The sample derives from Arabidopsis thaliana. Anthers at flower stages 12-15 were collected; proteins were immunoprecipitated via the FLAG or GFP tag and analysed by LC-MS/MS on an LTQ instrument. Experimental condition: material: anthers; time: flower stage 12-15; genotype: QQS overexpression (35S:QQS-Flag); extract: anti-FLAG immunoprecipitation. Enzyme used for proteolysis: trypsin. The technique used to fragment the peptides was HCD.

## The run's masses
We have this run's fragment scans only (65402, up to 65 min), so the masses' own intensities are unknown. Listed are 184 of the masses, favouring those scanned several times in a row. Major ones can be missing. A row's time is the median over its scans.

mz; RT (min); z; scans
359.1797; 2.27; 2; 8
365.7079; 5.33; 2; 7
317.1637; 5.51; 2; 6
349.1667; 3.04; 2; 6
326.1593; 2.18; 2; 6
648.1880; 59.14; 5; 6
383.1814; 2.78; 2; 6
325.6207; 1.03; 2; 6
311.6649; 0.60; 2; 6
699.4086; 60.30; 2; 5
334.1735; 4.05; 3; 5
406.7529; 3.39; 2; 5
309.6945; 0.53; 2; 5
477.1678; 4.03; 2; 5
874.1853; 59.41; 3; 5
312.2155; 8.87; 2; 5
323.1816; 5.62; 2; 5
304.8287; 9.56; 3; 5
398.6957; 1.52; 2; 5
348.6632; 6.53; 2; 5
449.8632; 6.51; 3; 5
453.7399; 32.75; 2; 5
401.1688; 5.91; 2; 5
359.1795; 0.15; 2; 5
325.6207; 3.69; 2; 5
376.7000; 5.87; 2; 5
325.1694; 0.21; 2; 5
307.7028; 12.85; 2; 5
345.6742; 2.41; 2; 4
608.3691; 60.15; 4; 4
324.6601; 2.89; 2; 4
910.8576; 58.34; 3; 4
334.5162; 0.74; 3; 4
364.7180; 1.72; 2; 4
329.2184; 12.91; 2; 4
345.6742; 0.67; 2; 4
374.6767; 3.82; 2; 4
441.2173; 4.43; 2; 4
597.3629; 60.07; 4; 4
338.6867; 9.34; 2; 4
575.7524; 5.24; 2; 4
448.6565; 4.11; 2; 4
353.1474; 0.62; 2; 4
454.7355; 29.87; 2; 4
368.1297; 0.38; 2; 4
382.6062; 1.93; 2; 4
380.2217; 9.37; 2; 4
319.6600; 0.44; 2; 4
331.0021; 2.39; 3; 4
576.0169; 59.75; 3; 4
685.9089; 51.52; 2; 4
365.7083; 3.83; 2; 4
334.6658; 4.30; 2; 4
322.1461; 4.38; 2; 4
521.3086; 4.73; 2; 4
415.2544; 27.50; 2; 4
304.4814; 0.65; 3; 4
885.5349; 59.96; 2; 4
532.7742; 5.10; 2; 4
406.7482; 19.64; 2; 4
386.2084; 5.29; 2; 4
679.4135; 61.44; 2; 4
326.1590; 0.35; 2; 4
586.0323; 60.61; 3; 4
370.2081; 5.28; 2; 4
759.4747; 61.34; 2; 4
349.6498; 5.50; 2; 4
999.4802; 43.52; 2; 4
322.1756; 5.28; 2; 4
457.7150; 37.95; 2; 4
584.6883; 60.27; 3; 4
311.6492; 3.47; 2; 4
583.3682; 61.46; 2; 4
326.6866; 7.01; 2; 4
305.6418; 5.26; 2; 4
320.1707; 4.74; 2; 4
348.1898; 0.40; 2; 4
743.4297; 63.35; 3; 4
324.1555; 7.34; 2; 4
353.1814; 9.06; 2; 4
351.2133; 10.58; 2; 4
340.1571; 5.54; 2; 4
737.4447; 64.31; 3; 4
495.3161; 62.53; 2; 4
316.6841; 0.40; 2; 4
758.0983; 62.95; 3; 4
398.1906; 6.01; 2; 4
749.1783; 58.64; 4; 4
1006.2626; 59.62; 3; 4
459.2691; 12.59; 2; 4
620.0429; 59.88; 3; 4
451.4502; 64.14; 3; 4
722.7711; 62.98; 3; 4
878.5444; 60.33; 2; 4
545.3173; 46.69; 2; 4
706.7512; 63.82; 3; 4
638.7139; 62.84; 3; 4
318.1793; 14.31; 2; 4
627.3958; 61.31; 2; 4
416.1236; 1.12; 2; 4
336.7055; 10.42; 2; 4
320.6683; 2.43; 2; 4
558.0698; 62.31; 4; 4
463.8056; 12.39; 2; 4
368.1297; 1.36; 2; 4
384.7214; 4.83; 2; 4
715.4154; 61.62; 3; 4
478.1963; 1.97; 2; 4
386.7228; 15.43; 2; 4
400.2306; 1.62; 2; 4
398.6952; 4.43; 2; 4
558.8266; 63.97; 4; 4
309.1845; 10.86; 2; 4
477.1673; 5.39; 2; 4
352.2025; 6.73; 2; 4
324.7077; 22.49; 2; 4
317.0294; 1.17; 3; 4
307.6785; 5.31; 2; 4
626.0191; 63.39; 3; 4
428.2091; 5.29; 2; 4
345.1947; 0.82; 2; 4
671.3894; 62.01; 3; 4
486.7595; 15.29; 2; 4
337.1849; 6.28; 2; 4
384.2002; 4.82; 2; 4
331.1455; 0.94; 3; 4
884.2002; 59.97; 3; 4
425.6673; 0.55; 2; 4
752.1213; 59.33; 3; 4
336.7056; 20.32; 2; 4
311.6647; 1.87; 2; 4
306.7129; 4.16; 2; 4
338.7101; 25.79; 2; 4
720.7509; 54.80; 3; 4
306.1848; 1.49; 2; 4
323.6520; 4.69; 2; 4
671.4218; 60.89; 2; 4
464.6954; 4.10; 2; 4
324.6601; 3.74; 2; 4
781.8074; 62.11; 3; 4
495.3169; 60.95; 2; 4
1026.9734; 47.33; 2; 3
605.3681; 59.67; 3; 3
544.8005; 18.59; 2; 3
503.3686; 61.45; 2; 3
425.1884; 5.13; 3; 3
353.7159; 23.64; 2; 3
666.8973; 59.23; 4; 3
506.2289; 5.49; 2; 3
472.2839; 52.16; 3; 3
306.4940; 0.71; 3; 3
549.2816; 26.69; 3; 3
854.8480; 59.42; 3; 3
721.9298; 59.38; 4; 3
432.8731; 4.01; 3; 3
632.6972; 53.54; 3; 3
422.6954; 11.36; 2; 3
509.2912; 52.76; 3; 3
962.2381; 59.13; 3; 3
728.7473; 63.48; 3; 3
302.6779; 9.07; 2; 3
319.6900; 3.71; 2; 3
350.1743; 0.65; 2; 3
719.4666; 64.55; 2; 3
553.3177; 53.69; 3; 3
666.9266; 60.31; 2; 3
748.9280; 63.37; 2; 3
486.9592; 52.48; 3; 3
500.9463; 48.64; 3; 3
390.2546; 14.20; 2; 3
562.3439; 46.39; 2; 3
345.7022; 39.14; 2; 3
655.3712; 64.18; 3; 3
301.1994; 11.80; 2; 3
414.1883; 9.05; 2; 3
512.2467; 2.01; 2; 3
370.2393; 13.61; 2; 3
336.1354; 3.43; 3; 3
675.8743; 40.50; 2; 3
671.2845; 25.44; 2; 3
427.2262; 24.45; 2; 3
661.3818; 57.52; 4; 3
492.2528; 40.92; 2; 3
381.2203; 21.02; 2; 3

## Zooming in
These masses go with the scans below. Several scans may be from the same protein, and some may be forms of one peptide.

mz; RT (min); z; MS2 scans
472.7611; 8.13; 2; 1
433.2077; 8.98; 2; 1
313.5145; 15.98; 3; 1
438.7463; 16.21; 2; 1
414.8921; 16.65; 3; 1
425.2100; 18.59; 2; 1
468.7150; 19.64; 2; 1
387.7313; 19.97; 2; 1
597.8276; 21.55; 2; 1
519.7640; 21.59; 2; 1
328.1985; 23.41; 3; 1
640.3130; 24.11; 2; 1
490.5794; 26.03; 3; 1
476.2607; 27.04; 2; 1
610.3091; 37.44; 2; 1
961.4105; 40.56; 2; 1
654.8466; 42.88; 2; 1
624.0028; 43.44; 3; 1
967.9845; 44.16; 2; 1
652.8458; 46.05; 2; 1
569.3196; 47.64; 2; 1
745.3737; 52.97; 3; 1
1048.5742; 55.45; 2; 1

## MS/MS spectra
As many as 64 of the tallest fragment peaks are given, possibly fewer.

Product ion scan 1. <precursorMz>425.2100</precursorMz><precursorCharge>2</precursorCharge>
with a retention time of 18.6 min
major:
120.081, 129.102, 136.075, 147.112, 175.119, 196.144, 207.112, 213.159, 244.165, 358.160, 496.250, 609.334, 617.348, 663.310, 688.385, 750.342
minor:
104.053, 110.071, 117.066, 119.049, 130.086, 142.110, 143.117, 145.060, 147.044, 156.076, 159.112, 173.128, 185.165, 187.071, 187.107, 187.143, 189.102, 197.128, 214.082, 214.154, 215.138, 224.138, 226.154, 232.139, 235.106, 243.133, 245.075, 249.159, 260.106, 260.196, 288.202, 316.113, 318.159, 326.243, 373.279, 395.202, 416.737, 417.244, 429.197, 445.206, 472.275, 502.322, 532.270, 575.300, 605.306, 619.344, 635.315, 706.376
Ranking: {"VSMDELR": "70%", "VSMDEIR": "15%"}
Leucine and isoleucine cannot be told apart here.
Annotated peaks (best match):
y_1	175.119
y_2	288.202
y_3	417.244
y_4	532.270
y_5	663.310
y_6	750.342
b_2	187.107
a_2	159.112
immonium M	104.053
Further peaks fit a co-eluting peptide: QLLTYGR (2+), giving y_2 232.139, y_3 395.202, y_4 496.250, y_5 609.334, b_5 619.344

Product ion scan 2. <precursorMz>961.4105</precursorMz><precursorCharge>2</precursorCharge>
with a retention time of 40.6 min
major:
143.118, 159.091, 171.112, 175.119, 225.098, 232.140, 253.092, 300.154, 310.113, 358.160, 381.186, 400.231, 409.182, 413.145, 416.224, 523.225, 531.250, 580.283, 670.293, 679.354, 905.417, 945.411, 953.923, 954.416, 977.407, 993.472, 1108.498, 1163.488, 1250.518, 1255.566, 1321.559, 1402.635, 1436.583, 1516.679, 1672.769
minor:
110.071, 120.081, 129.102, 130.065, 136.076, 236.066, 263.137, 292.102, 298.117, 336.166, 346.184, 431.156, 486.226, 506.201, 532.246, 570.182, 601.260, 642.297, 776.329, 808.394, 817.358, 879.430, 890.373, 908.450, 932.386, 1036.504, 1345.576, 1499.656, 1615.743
Ranking: {"AVEWDASWSNNMDPSGR": "99%"}
Annotated peaks:
y_1	175.119
y_2	232.140
y_4	416.224
y_5	531.250
y_7	776.329
y_8	890.373
y_9	977.407
y_10	1163.488
y_11	1250.518
y_12	1321.559
y_13	1436.583
b_2	171.112
b_3	300.154
b_5	601.260
b_8	945.411
a_2	143.118
internal EWD-18	413.145
internal EWD	431.156
immonium W	159.091

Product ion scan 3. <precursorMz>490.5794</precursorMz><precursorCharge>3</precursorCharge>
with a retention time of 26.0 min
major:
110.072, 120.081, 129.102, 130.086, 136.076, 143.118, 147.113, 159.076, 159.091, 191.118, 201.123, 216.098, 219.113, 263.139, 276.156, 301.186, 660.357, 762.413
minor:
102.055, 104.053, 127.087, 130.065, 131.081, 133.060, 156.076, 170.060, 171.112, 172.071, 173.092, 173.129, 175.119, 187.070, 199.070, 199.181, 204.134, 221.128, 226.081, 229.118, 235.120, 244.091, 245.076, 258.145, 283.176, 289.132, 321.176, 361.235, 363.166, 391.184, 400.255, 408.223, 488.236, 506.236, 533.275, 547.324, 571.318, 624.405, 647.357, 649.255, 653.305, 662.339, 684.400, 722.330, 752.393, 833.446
Ranking: {"NENGEELLHLSSK": "90%"}
Annotated peaks:
y_1	147.113
y_3	321.176
y_5	571.318
y_6	684.400
b_2	244.091
y_1-18	129.102
y_1-17	130.086
b_2-18	226.081
b_12-18^2	653.305
a_2	216.098
immonium E	102.055
immonium H	110.072

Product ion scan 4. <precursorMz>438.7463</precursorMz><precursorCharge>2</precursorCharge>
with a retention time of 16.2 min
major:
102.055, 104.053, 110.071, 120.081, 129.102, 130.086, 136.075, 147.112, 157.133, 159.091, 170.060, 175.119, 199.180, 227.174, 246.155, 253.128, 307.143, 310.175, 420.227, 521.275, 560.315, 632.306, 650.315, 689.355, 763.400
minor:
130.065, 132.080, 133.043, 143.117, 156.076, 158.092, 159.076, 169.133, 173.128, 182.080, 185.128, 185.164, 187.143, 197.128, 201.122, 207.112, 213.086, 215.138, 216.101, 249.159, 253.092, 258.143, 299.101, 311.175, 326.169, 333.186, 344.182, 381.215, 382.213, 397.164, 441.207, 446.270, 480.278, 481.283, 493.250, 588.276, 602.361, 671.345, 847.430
Ranking: {"LIETIC(cam)K": "98%"}
Annotated peaks:
y_1	147.112
y_2	307.143
y_3	420.227
y_4	521.275
y_5	650.315
y_6	763.400
b_2	227.174
y_1-18	129.102
y_1-17	130.086
y_5-18	632.306
a_2	199.180
internal IET-18	326.169
internal IET	344.182
immonium E	102.055
immonium C(cam)	133.043

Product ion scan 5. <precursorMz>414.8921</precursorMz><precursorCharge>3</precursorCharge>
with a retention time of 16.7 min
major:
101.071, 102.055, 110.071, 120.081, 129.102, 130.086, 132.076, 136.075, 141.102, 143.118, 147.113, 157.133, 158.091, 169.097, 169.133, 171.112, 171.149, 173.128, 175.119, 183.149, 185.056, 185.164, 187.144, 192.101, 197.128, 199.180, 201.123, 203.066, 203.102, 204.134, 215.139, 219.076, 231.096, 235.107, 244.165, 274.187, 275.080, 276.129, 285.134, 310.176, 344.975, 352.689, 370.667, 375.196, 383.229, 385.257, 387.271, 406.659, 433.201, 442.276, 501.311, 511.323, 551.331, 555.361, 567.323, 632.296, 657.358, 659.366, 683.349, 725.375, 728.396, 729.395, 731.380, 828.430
Ranking: {"GLDKNC(cam)LGPLR": "85%", "something else": "15%"}
Annotated peaks:
y_1	175.119
y_3	385.257
y_4	442.276
y_5	555.361
b_2	171.112
y_1-17	158.091
a_2	143.118

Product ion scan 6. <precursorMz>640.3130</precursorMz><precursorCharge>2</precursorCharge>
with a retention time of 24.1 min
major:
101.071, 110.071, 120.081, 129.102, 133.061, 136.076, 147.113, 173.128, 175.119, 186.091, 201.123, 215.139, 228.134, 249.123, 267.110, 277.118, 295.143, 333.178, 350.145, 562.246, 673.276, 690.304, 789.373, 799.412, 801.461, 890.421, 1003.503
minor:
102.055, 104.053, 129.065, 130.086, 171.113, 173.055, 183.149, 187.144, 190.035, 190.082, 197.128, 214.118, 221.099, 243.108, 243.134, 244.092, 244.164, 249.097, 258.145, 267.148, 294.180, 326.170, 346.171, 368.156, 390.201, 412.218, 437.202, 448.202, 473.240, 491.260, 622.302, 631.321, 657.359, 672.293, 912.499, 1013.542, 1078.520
Ranking: {"FELTVQNDGEK": "99%"}
Annotated peaks:
y_1	147.113
y_3	333.178
y_4	448.202
y_5	562.246
y_6	690.304
y_7	789.373
y_8	890.421
y_9	1003.503
b_2	277.118
b_3	390.201
y_1-18	129.102
y_1-17	130.086
y_2-18	258.145
y_6-18	672.293
y_6-17	673.276
y_8-17^2	437.202
b_4-18	473.240
a_2	249.123
internal DG	173.055
internal TV-28	173.128
internal LT-28	187.144
internal LT-18	197.128
internal TV	201.123
internal LT	215.139
internal VQ	228.134
internal QN	243.108
internal EL	243.134
immonium Q	101.071
immonium E	102.055
immonium F	120.081
Further peaks fit a co-eluting peptide: EHTLPIMGPER (2+), giving y_1 175.119, b_2 267.110, b_3 368.156, y_7 799.412, y_8 912.499, y_9 1013.542

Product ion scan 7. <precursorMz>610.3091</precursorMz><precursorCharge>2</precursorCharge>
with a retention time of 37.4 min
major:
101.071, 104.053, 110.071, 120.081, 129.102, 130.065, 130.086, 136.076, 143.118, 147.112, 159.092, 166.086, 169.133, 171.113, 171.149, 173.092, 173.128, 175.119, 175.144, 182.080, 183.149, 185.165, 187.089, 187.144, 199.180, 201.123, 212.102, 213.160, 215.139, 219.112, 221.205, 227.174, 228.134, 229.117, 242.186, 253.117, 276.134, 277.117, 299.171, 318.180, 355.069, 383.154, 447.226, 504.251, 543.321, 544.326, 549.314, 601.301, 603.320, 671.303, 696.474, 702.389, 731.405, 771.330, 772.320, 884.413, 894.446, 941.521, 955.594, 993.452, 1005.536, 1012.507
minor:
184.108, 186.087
Ranking: {"LLANHPSFSSF": "50%", "something else": "50%"}
Annotated peaks:
y_1	166.086
y_2	253.117
y_6	671.303
y_9	993.452
b_2	227.174
b_5	549.314
a_2	199.180
precursor-18^2	601.301
internal LAN	299.171
immonium H	110.071
immonium F	120.081

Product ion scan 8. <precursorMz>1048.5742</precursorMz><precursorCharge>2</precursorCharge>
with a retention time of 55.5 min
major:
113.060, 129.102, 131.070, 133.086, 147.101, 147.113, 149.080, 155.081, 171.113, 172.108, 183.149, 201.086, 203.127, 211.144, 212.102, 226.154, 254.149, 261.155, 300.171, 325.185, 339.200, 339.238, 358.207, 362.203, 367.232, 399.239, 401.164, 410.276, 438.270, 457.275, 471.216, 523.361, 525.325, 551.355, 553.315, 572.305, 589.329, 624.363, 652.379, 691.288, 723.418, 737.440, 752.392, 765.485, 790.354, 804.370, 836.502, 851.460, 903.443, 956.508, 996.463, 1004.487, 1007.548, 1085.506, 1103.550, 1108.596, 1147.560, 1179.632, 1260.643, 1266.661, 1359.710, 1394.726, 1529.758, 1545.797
Ranking: {"ALPGVLWVLPDSYLDVPNK": "99%"}
Annotated peaks:
y_1	147.113
y_2	261.155
y_3	358.207
y_4	457.275
y_5	572.305
y_10	1147.560
y_11	1260.643
y_12	1359.710
y_13	1545.797
y_17^2	956.508
b_4	339.200
b_5	438.270
b_6	551.355
b_7	737.440
b_8	836.502
y_1-18	129.102
a_5	410.276
a_6	523.361
internal PGV	254.149
internal LPGV	367.232
internal VLW	399.239
internal PGVLW	553.315
internal PGVLWV	652.379
internal PDSYLD	691.288

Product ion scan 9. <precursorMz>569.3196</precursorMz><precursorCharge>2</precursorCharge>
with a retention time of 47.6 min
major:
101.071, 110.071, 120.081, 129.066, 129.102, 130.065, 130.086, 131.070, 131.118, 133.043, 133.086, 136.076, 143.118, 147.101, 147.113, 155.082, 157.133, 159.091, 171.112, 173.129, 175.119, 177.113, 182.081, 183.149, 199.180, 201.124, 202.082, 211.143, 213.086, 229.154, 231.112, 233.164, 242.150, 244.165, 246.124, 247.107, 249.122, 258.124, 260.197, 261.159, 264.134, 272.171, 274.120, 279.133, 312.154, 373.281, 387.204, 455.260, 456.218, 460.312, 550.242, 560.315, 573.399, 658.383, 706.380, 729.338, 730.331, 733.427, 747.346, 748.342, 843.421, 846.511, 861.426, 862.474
Ranking: {"QYLC(cam)LSLLK": "99%"}
Annotated peaks:
y_1	147.113
y_2	260.197
y_3	373.281
y_4	460.312
y_5	573.399
y_6	733.427
y_7	846.511
y_1-18	129.102
y_1-17	130.086
b_2-18	274.120
b_3-18	387.204
b_6-18	747.346
a_1	101.071
a_2	264.134
precursor-18^2	560.315
immonium C(cam)	133.043
immonium Y	136.076

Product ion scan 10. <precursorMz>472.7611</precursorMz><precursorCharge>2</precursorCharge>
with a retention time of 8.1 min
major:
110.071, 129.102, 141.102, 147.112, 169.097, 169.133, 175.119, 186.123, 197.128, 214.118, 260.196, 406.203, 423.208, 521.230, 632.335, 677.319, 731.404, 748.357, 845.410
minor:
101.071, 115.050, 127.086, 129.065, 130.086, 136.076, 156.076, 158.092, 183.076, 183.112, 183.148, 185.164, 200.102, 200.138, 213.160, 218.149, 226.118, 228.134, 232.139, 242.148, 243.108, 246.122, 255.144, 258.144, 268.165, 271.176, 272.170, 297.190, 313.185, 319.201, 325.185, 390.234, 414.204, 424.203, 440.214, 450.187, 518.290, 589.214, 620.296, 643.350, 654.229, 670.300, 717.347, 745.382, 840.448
Ranking: {"NVVNQATAK": "99%"}
Annotated peaks:
y_1	147.112
y_2	218.149
y_3	319.201
y_4	390.234
y_5	518.290
y_6	632.335
y_7	731.404
b_2	214.118
b_3	313.185
y_1-18	129.102
y_1-17	130.086
y_2-18	200.138
a_2	186.123
immonium Q	101.071

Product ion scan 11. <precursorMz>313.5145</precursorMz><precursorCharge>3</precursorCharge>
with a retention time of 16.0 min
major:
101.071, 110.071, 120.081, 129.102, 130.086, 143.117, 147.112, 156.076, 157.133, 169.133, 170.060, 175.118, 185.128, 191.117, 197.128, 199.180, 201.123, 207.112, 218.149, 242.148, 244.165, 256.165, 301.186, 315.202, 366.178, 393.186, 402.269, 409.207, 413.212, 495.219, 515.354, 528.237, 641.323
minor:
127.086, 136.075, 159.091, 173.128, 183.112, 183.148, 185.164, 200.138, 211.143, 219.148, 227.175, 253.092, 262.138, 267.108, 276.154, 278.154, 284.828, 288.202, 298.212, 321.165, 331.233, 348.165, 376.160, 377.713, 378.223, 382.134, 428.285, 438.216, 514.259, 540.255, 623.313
Ranking: {"IAILDHEK": "99%"}
Annotated peaks:
y_1	147.112
y_2	276.154
y_3	413.212
y_3^2	207.112
y_4	528.237
y_5	641.323
y_5^2	321.165
y_6^2	377.713
b_2	185.128
b_3	298.212
y_1-18	129.102
y_1-17	130.086
y_5-18	623.313
a_2	157.133
internal LDH	366.178
internal DHE	382.134
internal LDHE	495.219
immonium H	110.071

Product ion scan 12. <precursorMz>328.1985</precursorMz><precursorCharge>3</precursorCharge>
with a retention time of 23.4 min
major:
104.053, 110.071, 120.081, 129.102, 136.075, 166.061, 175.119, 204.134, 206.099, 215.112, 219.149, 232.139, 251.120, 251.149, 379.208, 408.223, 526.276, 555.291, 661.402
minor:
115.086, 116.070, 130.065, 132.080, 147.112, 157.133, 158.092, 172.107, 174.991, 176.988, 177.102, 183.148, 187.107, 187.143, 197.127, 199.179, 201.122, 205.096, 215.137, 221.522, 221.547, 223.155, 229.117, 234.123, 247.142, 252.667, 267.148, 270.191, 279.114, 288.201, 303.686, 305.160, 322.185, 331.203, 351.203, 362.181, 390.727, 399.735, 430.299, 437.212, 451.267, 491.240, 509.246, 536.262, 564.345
Ranking: {"IHAPLYLR": "99%"}
Annotated peaks:
y_1	175.119
y_2	288.201
y_3	451.267
y_4	564.345
y_5	661.402
y_5^2	331.203
b_2	251.149
b_3	322.185
y_1-17	158.092
y_2-18	270.191
a_2	223.155
immonium H	110.071
immonium Y	136.075

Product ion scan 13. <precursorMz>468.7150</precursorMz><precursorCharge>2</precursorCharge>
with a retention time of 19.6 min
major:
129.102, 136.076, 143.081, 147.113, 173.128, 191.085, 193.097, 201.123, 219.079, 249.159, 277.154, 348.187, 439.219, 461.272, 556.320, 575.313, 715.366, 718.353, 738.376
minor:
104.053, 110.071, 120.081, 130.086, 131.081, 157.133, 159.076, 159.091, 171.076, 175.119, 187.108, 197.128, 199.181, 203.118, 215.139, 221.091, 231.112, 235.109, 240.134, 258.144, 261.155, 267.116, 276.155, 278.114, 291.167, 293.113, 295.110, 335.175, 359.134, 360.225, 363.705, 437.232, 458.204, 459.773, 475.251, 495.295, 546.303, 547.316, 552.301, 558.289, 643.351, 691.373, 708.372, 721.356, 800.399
Ranking: {"SMGDWVNK": "85%", "something else": "15%"}
Annotated peaks:
y_1	147.113
y_2	261.155
y_3	360.225
y_4	546.303
y_6	718.353
b_2	219.079
y_1-18	129.102
y_1-17	130.086
a_2	191.085
immonium M	104.053
immonium W	159.091

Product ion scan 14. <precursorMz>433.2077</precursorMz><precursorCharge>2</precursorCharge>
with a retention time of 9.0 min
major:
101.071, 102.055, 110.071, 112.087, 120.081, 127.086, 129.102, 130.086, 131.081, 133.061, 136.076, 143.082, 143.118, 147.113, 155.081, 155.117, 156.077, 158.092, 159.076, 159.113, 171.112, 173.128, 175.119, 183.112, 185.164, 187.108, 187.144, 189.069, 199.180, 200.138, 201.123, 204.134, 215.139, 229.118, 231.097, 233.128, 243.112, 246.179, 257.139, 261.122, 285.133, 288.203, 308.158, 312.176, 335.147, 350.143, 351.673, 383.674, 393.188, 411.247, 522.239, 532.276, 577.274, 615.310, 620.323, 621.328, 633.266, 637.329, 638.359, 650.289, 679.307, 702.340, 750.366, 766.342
Ranking: {"VSM(ox)DELR": "80%", "VSM(ox)DEIR": "20%"}
Leucine and isoleucine cannot be told apart here.
Annotated peaks (best match):
y_1	175.119
y_2	288.203
y_4	532.276
y_5	679.307
y_6	766.342
y_6^2	383.674
b_2	187.108
y_1-17	158.092
y_5-64	615.310
y_6-64	702.340
y_6-64^2	351.673
a_2	159.113
immonium E	102.055
immonium R-17	112.087

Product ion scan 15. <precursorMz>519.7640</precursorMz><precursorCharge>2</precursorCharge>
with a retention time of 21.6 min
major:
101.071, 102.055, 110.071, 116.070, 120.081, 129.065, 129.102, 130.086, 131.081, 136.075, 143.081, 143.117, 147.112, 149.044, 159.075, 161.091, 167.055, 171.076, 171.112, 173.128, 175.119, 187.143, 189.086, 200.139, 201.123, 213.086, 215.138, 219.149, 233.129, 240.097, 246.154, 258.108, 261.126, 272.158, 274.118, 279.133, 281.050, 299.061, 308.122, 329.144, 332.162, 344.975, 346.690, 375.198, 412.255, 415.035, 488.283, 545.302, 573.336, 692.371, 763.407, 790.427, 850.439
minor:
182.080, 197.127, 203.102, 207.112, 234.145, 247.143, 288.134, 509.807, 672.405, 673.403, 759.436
Ranking: {"STSAFGLEAR": "99%"}
Annotated peaks:
y_1	175.119
y_2	246.154
y_3	375.198
y_4	488.283
y_5	545.302
y_6	692.371
y_6^2	346.690
y_7	763.407
y_8	850.439
b_2	189.086
b_2-18	171.076
b_3-18	258.108
b_4-18	329.144
a_2	161.091
internal SA-28	131.081
internal GL-28	143.117
internal SA	159.075
internal GL	171.112
immonium E	102.055
immonium F	120.081

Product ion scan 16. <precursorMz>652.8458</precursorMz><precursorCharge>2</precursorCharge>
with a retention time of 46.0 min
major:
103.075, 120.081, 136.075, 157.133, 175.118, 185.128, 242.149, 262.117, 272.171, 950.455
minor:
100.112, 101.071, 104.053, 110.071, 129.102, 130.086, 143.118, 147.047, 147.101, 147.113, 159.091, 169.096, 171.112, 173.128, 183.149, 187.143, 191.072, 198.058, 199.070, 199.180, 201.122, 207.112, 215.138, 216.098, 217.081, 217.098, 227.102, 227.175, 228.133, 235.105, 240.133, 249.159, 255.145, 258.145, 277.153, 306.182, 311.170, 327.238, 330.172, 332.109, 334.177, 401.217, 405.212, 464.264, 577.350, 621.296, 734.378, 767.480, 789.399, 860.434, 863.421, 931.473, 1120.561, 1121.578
Ranking: {"LAGLSELSFDPR": "99%"}
Annotated peaks:
y_1	175.118
y_2	272.171
y_5	621.296
y_6	734.378
y_7	863.421
y_8	950.455
y_10	1120.561
b_2	185.128
b_3	242.149
y_2-17	255.145
a_2	157.133
internal GL-28	143.118
internal GL	171.112
internal LS-28	173.128
internal SE-18	199.070
internal LS	201.122
internal SF-28	207.112
internal SE	217.081
internal SF-18	217.098
internal SF	235.105
internal GLS-18	240.133
internal GLS	258.145
immonium F	120.081

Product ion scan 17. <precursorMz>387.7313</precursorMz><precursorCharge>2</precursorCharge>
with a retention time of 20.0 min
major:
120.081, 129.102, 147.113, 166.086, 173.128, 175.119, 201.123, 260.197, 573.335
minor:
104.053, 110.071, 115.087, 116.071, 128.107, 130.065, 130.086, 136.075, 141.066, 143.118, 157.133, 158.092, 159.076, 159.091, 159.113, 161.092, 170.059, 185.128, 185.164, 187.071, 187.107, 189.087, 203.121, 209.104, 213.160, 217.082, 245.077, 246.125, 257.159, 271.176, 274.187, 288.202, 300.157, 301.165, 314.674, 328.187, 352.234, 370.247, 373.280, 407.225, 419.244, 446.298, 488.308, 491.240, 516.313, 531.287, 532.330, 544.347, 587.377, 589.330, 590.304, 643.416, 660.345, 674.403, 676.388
Ranking: {"MVNGLLK": "90%"}
Annotated peaks:
y_1	147.113
y_2	260.197
y_3	373.280
y_5	544.347
y_6	643.416
y_1-18	129.102
y_1-17	130.086
a_2	203.121
immonium M	104.053

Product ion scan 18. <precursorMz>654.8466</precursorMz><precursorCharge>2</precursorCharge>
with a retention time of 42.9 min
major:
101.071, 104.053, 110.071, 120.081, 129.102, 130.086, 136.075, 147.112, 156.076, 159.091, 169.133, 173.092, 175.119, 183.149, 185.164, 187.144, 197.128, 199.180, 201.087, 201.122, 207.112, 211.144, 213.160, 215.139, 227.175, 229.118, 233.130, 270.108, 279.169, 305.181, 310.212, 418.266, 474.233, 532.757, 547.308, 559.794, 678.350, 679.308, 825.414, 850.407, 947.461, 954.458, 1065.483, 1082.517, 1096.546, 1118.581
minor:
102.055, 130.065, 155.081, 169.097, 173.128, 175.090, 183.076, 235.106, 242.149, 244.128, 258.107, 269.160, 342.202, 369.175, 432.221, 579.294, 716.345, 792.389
Ranking: {"IIQEFMELGTK": "99%"}
Annotated peaks:
y_1	147.112
y_3	305.181
y_4	418.266
y_5	547.308
y_6	678.350
y_7	825.414
y_8	954.458
y_9	1082.517
b_2	227.175
y_1-18	129.102
y_1-17	130.086
y_9-17	1065.483
y_9-18^2	532.757
a_2	199.180
immonium Q	101.071
immonium E	102.055
immonium M	104.053
immonium F	120.081

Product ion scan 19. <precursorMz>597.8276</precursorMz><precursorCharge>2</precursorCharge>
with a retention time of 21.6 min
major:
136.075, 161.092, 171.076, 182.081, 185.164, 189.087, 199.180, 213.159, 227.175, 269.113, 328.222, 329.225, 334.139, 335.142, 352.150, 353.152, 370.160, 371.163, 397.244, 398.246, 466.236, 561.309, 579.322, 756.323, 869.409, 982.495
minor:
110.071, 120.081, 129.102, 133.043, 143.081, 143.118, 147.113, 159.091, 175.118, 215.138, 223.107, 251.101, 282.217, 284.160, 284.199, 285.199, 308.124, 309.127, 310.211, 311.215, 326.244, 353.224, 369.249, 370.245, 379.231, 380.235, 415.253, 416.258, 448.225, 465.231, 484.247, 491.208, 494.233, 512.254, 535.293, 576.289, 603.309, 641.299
Ranking: {"VIILDEAHER": "98%"}
Annotated peaks:
y_1	175.118
y_4	512.254
y_5	641.299
y_6	756.323
y_7	869.409
y_8	982.495
b_2	213.159
b_3	326.244
a_2	185.164
immonium H	110.071

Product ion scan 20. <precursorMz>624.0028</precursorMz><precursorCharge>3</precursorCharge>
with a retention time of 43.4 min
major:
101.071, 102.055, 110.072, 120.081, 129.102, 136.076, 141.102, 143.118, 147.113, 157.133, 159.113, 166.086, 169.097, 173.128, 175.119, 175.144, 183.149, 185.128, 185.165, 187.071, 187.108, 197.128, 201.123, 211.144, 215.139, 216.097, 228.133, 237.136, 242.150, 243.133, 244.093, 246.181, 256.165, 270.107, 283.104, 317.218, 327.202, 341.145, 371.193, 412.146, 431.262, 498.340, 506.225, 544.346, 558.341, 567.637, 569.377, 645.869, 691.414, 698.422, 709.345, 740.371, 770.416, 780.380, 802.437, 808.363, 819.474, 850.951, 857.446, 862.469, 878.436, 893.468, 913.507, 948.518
Ranking: {"LQELGSSLESQEAPLLR": "90%"}
Annotated peaks:
y_1	175.119
y_4	498.340
y_5	569.377
y_6	698.422
y_8	913.507
b_2	242.150
b_3	371.193
immonium Q	101.071
immonium E	102.055

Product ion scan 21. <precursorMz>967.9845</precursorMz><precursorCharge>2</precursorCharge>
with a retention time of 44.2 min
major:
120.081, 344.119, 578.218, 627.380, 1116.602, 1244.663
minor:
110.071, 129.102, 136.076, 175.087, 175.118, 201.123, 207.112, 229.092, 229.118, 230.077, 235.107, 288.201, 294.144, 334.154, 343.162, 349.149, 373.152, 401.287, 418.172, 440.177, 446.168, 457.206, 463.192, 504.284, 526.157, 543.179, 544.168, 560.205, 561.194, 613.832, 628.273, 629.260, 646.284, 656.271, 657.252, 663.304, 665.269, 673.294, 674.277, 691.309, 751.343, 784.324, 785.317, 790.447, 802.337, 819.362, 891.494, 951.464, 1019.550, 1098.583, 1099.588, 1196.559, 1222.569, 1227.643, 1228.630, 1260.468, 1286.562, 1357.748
Ranking: {"SFNNDLQPQTYPEILR": "99%"}
Annotated peaks:
y_1	175.118
y_2	288.201
y_3	401.287
y_5	627.380
y_6	790.447
y_7	891.494
y_8	1019.550
y_9	1116.602
y_10	1244.663
y_11	1357.748
b_2	235.107
b_3	349.149
b_4	463.192
b_5	578.218
b_6	691.309
b_7	819.362
y_9-18	1098.583
y_9-17	1099.588
y_10-17	1227.643
y_10-18^2	613.832
b_4-17	446.168
b_5-18	560.205
b_5-17	561.194
b_6-18	673.294
b_6-17	674.277
b_7-17	802.337
a_2	207.112
a_6	663.304
internal DL-28	201.123
internal NN	229.092
internal DL	229.118
internal ND	230.077
internal NDL	343.162
internal NND	344.119
internal NNDL	457.206
immonium F	120.081
immonium Y	136.076

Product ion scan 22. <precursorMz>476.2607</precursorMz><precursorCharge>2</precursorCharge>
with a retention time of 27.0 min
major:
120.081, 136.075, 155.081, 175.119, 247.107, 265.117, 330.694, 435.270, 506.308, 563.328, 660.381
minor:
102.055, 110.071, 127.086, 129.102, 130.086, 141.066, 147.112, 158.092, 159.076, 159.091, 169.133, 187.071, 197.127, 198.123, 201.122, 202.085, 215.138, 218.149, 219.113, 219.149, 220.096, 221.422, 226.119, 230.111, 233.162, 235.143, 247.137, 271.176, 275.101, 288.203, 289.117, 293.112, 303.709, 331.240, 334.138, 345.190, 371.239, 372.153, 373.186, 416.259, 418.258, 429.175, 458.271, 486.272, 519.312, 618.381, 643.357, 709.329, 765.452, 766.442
Ranking: {"DAFVTSLAK": "90%"}
Annotated peaks:
y_1	147.112
y_2	218.149
y_5	519.312
y_6	618.381
y_7	765.452
b_2	187.071
b_3	334.138
y_1-18	129.102
y_1-17	130.086
y_2-17	201.122
a_2	159.076
immonium F	120.081

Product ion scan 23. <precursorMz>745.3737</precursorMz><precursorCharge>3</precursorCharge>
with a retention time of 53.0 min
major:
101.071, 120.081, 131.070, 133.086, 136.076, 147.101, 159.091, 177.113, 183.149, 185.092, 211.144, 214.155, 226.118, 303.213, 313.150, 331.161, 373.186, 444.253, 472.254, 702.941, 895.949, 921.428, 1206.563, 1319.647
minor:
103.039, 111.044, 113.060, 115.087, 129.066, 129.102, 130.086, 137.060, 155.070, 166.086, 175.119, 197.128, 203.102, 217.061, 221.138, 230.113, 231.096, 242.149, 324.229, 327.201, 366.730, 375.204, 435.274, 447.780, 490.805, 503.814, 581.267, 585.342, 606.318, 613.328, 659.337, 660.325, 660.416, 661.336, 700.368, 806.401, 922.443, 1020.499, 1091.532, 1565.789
Ranking: {"TTQIPQFVIDAVDAETSDKR": "90%"}
Annotated peaks:
y_1	175.119
y_2	303.213
y_5	606.318
y_7	806.401
y_8	921.428
y_9	1020.499
y_10	1091.532
y_11	1206.563
y_12	1319.647
y_12^2	660.325
y_14	1565.789
y_16^2	895.949
b_2	203.102
b_3	331.161
b_2-18	185.092
b_3-18	313.150
internal PQF	373.186
internal QFV	375.204
internal PQFV	472.254
internal PQFVI	585.342
internal PQFVID	700.368
immonium Q	101.071
immonium F	120.081

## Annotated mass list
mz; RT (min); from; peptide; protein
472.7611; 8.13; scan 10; NVVNQATAK; BIG3
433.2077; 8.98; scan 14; VSM(ox)DELR (I or L uncertain); BIG3 (or a close relative)
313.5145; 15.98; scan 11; IAILDHEK; glucose-6-phosphate 1-epimerase (A0A178UC08)
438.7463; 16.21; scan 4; LIETIC(cam)K; BIG3 (or a close relative)
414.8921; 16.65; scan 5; GLDKNC(cam)LGPLR; -
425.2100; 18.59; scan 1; VSMDELR (I or L uncertain); BIG3 (or a close relative)
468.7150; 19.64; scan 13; SMGDWVNK; BIG3
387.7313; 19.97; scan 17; MVNGLLK; BIG3 (or a close relative)
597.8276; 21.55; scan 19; VIILDEAHER; At3g62310 (or a close relative)
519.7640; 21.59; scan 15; STSAFGLEAR; ASN1
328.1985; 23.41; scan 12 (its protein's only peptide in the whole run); IHAPLYLR; Enhanced disease susceptibility 1 (A0A5S9XJM8) (rests on one peptide)
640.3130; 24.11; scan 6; FELTVQNDGEK; FLA1
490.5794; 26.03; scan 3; NENGEELLHLSSK; glucose-6-phosphate 1-epimerase (A0A178UC08)
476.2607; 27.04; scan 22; DAFVTSLAK; BIG3 (or a close relative)
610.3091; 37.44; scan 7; LLANHPSFSSF (uncertain); FLA1, if the peptide is right
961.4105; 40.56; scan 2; AVEWDASWSNNMDPSGR; ASN1
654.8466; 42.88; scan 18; IIQEFMELGTK; PUB1
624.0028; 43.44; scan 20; LQELGSSLESQEAPLLR; BIG3
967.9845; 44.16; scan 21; SFNNDLQPQTYPEILR; At3g62310 (or a close relative)
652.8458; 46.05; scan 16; LAGLSELSFDPR; BIG3
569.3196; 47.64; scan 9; QYLC(cam)LSLLK; BIG3 (or a close relative)
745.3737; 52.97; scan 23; TTQIPQFVIDAVDAETSDKR; At3g62310
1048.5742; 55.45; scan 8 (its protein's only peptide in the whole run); ALPGVLWVLPDSYLDVPNK; MORF3 (rests on one peptide)

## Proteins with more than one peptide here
- Scans 1, 4, 9, 10, 13, 14, 16, 17, 20 and 22: 9 peptides of Brefeldin A-inhibited guanine nucleotide-exchange protein 3 (BIG3, Q9LPC5). These scans cover residues 132-138, 187-195, 396-404, 496-502, 537-544, 916-924, 1087-1093, 1335-1346 and 1598-1614 of its 1750 residues. 5 of the peptides could also come from a close relative.
- Scans 2 and 15: 2 peptides of Asparagine synthetase [glutamine-hydrolyzing] 1 (ASN1, P49078). These scans cover residues 386-395 and 528-544 of its 584 residues.
- Scans 3 and 11: 2 peptides of glucose-6-phosphate 1-epimerase (At5g57330, A0A178UC08). These scans cover residues 44-56 and 222-229 of its 312 residues.
- Scans 19, 21 and 23: 3 peptides of Probable pre-mRNA-splicing factor ATP-dependent RNA helicase DEAH2 (At3g62310, Q9LZQ9). These scans cover residues 91-110, 183-192 and 416-431 of its 726 residues. 2 of the peptides could also come from a close relative.